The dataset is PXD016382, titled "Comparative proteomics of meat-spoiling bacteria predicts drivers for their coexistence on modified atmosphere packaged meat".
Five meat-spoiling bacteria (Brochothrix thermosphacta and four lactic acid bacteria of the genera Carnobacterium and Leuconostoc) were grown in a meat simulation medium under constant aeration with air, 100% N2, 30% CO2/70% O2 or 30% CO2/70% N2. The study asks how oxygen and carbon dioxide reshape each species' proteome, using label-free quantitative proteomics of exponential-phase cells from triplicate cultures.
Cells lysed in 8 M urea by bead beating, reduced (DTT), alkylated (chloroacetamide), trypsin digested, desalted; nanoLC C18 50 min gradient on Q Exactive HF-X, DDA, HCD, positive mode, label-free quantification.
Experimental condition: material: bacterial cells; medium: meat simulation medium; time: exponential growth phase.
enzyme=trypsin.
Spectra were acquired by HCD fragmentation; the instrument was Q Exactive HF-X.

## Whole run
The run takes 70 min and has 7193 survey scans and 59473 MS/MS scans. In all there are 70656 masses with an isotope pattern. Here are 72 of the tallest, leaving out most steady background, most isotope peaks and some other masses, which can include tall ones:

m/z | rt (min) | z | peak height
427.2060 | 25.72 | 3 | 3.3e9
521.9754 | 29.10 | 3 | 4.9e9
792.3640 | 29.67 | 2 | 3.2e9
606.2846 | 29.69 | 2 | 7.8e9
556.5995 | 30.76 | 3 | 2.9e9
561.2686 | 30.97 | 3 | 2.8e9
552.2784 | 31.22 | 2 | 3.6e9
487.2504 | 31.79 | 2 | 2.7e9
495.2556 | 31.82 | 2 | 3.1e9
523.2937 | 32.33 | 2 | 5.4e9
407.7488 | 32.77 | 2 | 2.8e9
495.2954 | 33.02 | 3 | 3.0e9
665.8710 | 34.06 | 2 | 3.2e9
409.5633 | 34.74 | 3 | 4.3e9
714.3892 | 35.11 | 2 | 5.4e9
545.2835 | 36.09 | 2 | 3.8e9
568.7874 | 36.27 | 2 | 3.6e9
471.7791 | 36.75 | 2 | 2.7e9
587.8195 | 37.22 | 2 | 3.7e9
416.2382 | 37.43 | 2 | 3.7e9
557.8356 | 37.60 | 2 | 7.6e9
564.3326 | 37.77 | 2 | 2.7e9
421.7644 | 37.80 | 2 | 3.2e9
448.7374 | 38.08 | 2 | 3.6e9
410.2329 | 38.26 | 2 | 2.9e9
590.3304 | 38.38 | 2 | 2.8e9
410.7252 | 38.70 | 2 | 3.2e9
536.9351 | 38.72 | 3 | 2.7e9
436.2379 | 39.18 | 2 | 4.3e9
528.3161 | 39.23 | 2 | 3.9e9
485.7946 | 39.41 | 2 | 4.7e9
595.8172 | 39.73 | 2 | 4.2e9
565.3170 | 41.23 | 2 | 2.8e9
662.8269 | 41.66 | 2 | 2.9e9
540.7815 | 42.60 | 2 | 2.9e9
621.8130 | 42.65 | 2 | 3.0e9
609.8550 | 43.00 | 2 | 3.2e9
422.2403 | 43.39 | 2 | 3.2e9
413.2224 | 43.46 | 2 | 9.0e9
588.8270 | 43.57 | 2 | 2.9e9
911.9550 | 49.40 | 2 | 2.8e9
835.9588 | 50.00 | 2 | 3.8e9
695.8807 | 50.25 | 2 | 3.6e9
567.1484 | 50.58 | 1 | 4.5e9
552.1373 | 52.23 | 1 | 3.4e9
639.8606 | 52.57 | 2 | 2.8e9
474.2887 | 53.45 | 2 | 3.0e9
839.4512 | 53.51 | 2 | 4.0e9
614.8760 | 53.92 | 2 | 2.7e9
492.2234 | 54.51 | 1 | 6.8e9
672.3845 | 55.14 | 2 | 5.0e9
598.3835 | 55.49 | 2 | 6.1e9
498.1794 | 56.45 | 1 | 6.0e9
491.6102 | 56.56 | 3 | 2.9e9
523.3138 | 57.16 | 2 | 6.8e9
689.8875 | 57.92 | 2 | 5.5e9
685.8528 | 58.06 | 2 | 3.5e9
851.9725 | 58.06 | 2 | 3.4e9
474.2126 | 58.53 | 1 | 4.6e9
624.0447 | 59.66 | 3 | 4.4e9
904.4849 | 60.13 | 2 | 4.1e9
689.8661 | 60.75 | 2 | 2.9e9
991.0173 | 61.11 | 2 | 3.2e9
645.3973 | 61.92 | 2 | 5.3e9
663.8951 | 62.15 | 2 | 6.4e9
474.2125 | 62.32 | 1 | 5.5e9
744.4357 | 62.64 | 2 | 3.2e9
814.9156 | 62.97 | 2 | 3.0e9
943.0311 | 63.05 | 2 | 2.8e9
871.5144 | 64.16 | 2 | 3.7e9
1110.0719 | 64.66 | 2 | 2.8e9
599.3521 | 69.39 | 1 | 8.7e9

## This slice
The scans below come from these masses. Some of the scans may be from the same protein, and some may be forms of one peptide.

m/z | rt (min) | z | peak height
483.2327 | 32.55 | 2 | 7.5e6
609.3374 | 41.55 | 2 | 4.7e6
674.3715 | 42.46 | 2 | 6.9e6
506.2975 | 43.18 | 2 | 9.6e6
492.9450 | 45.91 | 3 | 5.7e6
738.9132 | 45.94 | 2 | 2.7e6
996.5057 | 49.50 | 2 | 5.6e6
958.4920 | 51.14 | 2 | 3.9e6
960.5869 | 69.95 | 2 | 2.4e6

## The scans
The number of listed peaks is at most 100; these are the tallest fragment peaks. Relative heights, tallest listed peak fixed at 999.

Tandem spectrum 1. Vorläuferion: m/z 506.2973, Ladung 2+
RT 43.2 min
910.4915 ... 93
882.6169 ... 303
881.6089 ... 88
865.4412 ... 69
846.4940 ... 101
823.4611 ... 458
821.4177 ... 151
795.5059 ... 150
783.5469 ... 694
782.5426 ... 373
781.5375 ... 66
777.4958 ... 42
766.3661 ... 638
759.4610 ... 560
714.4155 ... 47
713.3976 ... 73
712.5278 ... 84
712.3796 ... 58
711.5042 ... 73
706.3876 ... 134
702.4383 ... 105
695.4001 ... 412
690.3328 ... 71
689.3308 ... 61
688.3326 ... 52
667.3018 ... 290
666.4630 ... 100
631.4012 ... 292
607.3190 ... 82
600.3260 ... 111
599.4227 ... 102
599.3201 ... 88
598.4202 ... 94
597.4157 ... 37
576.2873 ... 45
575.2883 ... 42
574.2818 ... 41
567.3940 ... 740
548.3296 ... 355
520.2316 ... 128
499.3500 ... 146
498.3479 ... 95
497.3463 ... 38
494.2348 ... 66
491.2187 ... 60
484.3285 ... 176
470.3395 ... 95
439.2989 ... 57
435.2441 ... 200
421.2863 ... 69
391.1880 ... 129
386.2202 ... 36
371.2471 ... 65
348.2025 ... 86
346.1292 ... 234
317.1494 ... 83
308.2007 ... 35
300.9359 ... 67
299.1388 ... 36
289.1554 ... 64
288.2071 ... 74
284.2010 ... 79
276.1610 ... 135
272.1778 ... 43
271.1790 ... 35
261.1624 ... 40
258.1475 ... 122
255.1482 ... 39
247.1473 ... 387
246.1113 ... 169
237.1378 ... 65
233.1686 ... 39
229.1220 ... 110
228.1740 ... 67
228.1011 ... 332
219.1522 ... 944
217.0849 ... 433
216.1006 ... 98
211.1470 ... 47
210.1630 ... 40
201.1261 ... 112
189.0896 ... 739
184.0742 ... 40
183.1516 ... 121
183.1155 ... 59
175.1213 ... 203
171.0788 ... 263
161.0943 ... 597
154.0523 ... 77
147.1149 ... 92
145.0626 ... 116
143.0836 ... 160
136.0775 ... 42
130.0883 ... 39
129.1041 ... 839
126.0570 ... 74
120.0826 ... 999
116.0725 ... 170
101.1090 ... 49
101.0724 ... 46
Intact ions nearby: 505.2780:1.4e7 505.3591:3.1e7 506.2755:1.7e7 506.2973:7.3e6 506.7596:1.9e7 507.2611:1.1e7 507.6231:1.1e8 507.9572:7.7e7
Ranked matches:
* SEEVPPLLK 99%
From: DUF218 domain-containing protein (CKN69_01790, A0A7Z8G569)
Peak labels:
147.1149  y1
470.3395  y4
567.3940  y5
284.2010  y5(2+)
666.4630  y6
795.5059  y7
217.0849  b2
346.1292  b3
129.1041  y1-H2O
130.0883  y1-NH3
777.4958  y7-H2O
189.0896  a2
101.1090  Imm-K
Another precursor seems to contribute: TSGAFIM[Oxidation]LR, 2+, precursor 506.28. Ions: y1 175.1213, b3 246.1113, y2 288.2071, b4 317.1494, y3 435.2441, y4 548.3296, y5 695.4001, y7 823.4611, y8 910.4915

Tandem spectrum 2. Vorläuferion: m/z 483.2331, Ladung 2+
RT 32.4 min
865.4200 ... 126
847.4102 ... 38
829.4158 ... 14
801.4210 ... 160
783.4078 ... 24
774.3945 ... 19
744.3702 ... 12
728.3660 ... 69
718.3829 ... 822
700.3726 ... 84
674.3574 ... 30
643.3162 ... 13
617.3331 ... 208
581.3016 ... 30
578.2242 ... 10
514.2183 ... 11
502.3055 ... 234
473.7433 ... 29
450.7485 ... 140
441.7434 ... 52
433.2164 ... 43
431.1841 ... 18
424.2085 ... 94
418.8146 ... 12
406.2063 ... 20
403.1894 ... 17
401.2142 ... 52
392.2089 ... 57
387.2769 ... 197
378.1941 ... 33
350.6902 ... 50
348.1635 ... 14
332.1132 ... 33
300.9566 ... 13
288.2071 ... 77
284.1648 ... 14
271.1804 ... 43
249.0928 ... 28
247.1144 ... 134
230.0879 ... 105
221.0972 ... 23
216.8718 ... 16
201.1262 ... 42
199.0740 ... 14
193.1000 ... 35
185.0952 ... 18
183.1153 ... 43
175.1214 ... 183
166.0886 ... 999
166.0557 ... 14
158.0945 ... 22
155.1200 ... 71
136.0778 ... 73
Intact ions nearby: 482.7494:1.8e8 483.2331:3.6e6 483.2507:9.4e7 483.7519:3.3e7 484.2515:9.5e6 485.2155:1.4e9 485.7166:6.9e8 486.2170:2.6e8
Ranked matches: not identified

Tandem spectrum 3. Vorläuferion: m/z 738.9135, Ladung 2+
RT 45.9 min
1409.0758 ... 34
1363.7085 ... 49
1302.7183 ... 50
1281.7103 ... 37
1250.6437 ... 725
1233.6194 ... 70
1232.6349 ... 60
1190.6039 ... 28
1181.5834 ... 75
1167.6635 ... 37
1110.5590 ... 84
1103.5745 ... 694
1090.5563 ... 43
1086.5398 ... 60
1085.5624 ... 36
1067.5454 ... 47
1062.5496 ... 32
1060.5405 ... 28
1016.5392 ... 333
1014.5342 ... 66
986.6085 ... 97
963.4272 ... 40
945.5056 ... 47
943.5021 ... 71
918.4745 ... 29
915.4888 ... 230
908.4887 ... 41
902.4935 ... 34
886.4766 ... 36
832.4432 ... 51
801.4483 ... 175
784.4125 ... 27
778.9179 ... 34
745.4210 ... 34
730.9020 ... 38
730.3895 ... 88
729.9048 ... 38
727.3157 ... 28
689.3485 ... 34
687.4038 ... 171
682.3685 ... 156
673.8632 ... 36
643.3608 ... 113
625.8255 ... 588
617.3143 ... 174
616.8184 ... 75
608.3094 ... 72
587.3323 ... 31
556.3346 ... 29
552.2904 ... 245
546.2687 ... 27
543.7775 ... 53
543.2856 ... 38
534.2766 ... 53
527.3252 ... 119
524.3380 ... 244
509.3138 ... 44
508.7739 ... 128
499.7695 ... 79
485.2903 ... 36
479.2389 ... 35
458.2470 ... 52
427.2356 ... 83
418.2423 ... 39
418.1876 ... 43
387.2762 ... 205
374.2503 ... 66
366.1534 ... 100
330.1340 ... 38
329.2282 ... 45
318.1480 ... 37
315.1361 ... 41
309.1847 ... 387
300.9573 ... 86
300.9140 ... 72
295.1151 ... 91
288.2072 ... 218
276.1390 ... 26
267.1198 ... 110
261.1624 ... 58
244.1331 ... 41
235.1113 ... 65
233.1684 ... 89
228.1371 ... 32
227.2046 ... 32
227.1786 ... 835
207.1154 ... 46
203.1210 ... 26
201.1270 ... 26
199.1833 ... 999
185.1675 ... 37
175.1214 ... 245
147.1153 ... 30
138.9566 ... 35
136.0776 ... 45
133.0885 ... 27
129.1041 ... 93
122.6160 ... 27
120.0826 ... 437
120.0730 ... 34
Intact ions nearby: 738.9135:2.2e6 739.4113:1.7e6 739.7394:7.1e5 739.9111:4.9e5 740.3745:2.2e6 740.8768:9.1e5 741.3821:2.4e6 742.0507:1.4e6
Ranked matches:
* ILFSTNNYHVLR 99%
From: DUF218 domain-containing protein (CKN69_01790, A0A7Z8G569)
Peak labels:
175.1214  y1
288.2072  y2
387.2762  y3
524.3380  y4
687.4038  y5
801.4483  y6
915.4888  y7
458.2470  y7(2+)
1016.5392  y8
508.7739  y8(2+)
1103.5745  y9
552.2904  y9(2+)
1250.6437  y10
625.8255  y10(2+)
682.3685  y11(2+)
227.1786  b2
374.2503  b3
499.7695  y8-H2O(2+)
1085.5624  y9-H2O
1086.5398  y9-NH3
543.2856  y9-H2O(2+)
543.7775  y9-NH3(2+)
1232.6349  y10-H2O
1233.6194  y10-NH3
616.8184  y10-H2O(2+)
617.3143  y10-NH3(2+)
199.1833  a2
729.9048  parent-H2O(2+)
207.1154  internal-FS-CO
233.1684  internal-LF-CO
235.1113  internal-FS
261.1624  internal-LF
120.0826  Imm-F
136.0776  Imm-Y

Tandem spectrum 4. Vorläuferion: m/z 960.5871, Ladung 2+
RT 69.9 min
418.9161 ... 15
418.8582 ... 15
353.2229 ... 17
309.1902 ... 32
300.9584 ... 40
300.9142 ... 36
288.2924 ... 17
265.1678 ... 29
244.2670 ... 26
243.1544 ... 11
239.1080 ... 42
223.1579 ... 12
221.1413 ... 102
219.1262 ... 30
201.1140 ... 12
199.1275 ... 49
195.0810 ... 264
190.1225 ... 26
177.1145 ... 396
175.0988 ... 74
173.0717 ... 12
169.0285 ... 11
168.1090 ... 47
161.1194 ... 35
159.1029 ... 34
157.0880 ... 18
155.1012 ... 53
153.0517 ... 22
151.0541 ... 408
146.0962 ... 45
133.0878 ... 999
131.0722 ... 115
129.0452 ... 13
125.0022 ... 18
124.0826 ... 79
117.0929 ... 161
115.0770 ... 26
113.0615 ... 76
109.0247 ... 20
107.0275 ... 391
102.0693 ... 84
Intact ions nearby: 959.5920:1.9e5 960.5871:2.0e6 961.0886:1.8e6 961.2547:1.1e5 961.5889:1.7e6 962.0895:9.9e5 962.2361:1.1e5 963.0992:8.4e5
Ranked matches: unknown

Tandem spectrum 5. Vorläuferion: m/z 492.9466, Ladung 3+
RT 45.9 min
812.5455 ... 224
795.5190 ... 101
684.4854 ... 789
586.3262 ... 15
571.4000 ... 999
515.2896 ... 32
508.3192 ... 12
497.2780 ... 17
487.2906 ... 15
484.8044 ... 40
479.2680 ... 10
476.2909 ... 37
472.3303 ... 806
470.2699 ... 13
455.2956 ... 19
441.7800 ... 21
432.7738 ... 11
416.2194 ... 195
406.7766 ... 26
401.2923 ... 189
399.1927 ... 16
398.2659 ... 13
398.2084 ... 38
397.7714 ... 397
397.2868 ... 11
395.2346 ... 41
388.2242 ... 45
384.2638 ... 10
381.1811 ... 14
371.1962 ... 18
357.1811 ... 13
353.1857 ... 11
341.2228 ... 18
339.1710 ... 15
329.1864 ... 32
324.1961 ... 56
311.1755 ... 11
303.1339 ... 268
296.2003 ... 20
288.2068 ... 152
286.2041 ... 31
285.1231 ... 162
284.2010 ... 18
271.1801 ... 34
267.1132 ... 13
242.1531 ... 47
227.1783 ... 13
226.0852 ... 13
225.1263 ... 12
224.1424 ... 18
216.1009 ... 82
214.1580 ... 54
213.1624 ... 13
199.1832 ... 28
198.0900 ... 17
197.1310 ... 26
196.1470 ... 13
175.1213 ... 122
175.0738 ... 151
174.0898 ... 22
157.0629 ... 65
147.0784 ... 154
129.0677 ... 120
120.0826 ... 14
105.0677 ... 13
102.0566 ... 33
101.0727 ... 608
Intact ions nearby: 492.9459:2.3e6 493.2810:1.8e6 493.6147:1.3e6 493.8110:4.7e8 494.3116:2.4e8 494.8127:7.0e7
Same neutral mass as scan 3, at another charge and at about the same time. Recurring here: scan 3's b2, y1 and y2.
Ranked matches:
* ILFSTNNYHVLR 85%
* none of these 15%
From: DUF218 domain-containing protein (CKN69_01790, A0A7Z8G569)
Peak labels:
175.1213  y1
288.2068  y2
227.1783  b2
271.1801  y2-NH3
199.1832  a2
120.0826  Imm-F

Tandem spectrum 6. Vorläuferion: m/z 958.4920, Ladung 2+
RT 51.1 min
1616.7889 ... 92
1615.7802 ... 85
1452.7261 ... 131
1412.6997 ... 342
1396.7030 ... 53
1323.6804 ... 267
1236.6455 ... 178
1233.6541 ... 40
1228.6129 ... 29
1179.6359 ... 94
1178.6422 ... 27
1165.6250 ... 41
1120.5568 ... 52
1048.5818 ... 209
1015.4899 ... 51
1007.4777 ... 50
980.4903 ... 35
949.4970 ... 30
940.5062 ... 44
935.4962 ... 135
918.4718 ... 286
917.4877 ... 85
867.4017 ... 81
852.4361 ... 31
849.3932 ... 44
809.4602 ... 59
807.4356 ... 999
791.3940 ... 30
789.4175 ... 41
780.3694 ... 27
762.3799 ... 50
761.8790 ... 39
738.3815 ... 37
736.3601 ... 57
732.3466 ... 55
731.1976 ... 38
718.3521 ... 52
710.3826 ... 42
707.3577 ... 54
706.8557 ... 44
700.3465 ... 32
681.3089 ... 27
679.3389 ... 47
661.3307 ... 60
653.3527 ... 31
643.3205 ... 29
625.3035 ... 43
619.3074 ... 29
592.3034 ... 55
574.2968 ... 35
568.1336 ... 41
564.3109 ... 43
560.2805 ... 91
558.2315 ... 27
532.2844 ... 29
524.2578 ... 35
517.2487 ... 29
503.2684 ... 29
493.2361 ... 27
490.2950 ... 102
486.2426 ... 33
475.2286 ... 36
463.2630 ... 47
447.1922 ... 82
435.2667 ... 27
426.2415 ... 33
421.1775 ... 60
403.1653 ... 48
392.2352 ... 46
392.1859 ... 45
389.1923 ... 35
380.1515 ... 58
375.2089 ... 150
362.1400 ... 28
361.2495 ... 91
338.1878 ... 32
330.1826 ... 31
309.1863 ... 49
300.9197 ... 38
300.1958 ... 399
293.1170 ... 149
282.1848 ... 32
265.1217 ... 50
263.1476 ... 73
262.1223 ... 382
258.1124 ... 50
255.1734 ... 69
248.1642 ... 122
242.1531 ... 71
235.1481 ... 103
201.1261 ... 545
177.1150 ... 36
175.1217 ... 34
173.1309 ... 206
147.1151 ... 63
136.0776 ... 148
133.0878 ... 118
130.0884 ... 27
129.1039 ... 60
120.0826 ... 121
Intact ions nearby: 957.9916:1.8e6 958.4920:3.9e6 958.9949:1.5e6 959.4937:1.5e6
Ranked matches:
* SLVYESGMIQPGYEITK at M+1 99%
From: Uncharacterized protein (CKN69_00665, A0A5F0N6A1)
Peak labels:
147.1151  y1
248.1642  y2
361.2495  y3
490.2950  y4
653.3527  y5
710.3826  y6
807.4356  y7
935.4962  y8
1048.5818  y9
1236.6455  y11
1323.6804  y12
1452.7261  y13
1615.7802  y14
201.1261  b2
300.1958  b3
463.2630  b4
592.3034  b5
679.3389  b6
736.3601  b7
867.4017  b8
980.4903  b9
129.1039  y1-H2O
130.0884  y1-NH3
789.4175  y7-H2O
917.4877  y8-H2O
918.4718  y8-NH3
282.1848  b3-H2O
574.2968  b5-H2O
661.3307  b6-H2O
718.3521  b7-H2O
849.3932  b8-H2O
173.1309  a2
435.2667  a4
564.3109  a5
242.1531  internal-IQ
265.1217  internal-YE-CO
293.1170  internal-YE
362.1400  internal-YES-H2O
380.1515  internal-YES
389.1923  internal-SGMI
392.1859  internal-VYE
447.1922  internal-PGYE
560.2805  internal-PGYEI
136.0776  Imm-Y
1616.7889  y14 M+1

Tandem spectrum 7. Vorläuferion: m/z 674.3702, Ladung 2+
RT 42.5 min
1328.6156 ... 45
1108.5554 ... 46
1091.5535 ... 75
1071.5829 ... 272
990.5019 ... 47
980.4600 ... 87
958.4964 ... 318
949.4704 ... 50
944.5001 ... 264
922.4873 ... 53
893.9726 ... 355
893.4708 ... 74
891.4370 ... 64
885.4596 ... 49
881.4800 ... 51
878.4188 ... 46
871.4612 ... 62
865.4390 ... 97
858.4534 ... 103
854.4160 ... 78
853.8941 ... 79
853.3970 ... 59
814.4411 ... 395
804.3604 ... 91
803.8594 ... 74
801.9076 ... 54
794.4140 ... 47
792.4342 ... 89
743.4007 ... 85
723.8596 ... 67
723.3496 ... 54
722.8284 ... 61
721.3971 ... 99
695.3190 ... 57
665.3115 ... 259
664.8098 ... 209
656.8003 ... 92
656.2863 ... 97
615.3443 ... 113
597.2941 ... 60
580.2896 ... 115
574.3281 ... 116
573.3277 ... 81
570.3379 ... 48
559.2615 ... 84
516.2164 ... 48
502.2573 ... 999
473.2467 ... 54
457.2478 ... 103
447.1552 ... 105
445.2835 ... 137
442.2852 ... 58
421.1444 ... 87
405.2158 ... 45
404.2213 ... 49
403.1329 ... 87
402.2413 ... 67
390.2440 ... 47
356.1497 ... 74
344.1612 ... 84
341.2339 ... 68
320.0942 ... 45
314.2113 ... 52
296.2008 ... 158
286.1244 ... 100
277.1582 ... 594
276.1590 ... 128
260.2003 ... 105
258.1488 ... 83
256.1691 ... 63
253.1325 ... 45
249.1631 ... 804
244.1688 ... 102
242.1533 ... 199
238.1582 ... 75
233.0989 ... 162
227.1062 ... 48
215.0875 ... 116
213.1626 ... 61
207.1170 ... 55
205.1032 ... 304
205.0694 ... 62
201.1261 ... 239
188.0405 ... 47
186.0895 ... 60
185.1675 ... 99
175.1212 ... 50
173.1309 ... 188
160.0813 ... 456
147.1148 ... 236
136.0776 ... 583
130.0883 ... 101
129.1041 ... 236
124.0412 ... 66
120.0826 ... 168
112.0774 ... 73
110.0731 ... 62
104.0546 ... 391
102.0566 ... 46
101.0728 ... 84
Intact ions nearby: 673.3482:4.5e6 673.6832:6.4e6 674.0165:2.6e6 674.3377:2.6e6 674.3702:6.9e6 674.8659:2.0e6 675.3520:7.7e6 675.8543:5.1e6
Ranked matches:
* YLLSQQIPEEK 99%
From: DUF218 domain-containing protein (CKN69_01790, A0A7Z8G569)
Peak labels:
147.1148  y1
276.1590  y2
502.2573  y4
615.3443  y5
743.4007  y6
871.4612  y7
958.4964  y8
1071.5829  y9
277.1582  b2
390.2440  b3
129.1041  y1-H2O
130.0883  y1-NH3
258.1488  y2-H2O
249.1631  a2
296.2008  internal-LLS-H2O
314.2113  internal-LLS
344.1612  internal-SQQ
356.1497  internal-PEE
457.2478  internal-LSQQ
101.0728  Imm-Q
102.0566  Imm-E
136.0776  Imm-Y
Another precursor seems to contribute: MTALRPPTNDEAFEGQIK, 3+, precursor 673.35. Ions: b2 233.0989, y2 260.2003, y4 445.2835, b5 573.3277, y5 574.3281, y6 721.3971, y7 792.4342

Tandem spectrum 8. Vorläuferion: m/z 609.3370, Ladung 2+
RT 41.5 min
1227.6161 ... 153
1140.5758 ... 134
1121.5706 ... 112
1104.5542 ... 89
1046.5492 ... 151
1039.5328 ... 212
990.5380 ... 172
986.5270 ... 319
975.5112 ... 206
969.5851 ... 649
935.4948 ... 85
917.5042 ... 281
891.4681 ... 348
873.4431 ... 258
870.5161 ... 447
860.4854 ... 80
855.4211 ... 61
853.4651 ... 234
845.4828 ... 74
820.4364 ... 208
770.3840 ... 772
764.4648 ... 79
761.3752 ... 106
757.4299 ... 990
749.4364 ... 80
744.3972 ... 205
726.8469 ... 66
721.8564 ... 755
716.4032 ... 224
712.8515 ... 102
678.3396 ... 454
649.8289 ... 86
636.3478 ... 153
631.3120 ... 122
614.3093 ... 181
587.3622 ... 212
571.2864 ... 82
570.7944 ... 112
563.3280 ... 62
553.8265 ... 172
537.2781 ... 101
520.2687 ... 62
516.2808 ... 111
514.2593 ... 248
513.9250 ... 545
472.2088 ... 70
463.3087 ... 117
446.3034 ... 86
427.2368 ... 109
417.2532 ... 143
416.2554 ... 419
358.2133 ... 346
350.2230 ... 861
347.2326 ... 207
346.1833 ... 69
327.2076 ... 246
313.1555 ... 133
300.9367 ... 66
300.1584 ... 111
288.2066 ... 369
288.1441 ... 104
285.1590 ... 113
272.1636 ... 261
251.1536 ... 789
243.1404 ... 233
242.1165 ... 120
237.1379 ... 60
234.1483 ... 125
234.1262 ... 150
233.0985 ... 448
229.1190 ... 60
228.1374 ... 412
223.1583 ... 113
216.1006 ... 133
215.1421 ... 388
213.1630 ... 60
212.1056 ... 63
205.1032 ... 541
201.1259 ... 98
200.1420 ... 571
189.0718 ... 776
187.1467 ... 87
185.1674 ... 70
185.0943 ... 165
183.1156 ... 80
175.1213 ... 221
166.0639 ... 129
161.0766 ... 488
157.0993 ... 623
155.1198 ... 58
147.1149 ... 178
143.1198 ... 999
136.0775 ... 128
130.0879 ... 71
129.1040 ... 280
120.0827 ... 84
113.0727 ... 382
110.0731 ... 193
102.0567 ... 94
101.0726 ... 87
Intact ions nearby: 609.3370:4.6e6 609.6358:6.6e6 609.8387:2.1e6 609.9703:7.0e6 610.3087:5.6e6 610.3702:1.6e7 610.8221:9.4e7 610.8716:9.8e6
Ranked matches:
* NLVAGEAFPATK 90%
From: Uncharacterized protein (CKN69_00665, A0A5F0N6A1)
Peak labels:
147.1149  y1
416.2554  y4
563.3280  y5
820.4364  y8
891.4681  y9
990.5380  y10
228.1374  b2
327.2076  b3
129.1040  y1-H2O
130.0879  y1-NH3
200.1420  a2
102.0567  Imm-E
120.0827  Imm-F
Another precursor seems to contribute: GMVPSGASTGEHEAVELR, 3+, precursor 609.64. Ions: y1 175.1213, b2 189.0718, b3 288.1441, y2 288.2066, y3 417.2532, y5 587.3622, y6 716.4032, y7 853.4651, y9 1039.5328, y10 1140.5758, y11 1227.6161

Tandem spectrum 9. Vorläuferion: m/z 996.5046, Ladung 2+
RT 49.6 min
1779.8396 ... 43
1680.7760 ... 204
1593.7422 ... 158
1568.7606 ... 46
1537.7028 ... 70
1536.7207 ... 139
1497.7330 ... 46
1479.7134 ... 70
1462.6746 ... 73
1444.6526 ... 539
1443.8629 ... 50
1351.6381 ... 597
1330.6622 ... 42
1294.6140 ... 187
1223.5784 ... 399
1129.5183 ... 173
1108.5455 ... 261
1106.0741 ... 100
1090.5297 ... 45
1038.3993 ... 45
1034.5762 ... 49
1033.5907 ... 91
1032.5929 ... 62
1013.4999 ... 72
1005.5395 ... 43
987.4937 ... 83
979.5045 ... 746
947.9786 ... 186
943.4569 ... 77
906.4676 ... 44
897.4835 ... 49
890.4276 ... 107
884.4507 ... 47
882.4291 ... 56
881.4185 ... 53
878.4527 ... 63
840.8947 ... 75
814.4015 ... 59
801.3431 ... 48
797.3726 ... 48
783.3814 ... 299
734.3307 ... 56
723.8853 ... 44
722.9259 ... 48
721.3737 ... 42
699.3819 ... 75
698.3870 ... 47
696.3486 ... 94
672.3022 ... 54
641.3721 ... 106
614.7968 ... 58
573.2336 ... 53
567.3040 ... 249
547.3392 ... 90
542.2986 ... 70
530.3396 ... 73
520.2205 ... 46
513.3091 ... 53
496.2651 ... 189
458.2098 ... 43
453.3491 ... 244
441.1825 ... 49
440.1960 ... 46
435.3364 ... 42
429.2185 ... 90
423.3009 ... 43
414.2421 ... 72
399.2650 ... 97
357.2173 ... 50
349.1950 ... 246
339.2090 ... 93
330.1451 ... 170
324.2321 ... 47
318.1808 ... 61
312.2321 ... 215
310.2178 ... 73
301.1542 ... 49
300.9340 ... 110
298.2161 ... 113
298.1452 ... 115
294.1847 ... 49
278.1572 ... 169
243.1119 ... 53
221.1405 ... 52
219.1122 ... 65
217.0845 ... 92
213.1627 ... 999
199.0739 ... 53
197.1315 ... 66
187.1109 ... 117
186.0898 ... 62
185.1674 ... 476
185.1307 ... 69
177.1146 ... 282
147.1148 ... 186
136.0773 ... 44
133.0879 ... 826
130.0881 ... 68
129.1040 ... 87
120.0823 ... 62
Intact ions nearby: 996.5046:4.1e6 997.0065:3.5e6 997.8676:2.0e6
Ranked matches:
* IVVSGGQGADEPVSEAFAMK 99%
From: DUF218 domain-containing protein (CKN69_01790, A0A7Z8G569)
Peak labels:
147.1148  y1
278.1572  y2
349.1950  y3
496.2651  y4
567.3040  y5
696.3486  y6
783.3814  y7
979.5045  y9
1108.5455  y10
1223.5784  y11
1294.6140  y12
1351.6381  y13
1536.7207  y15
1593.7422  y16
797.3726  y16(2+)
1680.7760  y17
840.8947  y17(2+)
1779.8396  y18
890.4276  y18(2+)
213.1627  b2
312.2321  b3
399.2650  b4
513.3091  b6
641.3721  b7
698.3870  b8
884.4507  b10
1013.4999  b11
129.1040  y1-H2O
130.0881  y1-NH3
1090.5297  y10-H2O
1462.6746  y14-NH3
881.4185  y18-H2O(2+)
1479.7134  b16-NH3
185.1674  a2
987.4937  parent-H2O(2+)
186.0898  internal-GQ
187.1109  internal-VS
197.1315  internal-PV
199.0739  internal-SE-H2O
217.0845  internal-SE
243.1119  internal-GGQ
301.1542  internal-VSGG
330.1451  internal-SGGQ
120.0823  Imm-F

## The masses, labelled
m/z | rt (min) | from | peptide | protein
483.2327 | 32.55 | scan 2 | unknown | -
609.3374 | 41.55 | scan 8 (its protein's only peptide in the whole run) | NLVAGEAFPATK | Uncharacterized protein (A0A5F0N6A1) (rests on one peptide)
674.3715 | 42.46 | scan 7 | YLLSQQIPEEK | DUF218 domain-containing protein (A0A7Z8G569)
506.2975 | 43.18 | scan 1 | SEEVPPLLK | DUF218 domain-containing protein (A0A7Z8G569)
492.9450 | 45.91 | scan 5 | ILFSTNNYHVLR | DUF218 domain-containing protein (A0A7Z8G569)
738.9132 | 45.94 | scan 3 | ILFSTNNYHVLR | DUF218 domain-containing protein (A0A7Z8G569)
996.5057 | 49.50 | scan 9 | IVVSGGQGADEPVSEAFAMK | DUF218 domain-containing protein (A0A7Z8G569)
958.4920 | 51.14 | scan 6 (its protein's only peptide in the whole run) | SLVYESGMIQPGYEITK at M+1 | Uncharacterized protein (A0A5F0N6A1) (rests on one peptide)
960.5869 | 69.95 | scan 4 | unknown | -

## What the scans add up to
- Scans 1, 3, 5, 7 and 9: 4 peptides of DUF218 domain-containing protein (CKN69_01790, A0A7Z8G569). These scans cover residues 178-186, 204-223, 225-235 and 269-280 of its 341 residues.
- Scans 6 and 8: 2 peptides of Uncharacterized protein (CKN69_00665, A0A5F0N6A1). These scans cover residues 41-52 and 117-133 of its 175 residues.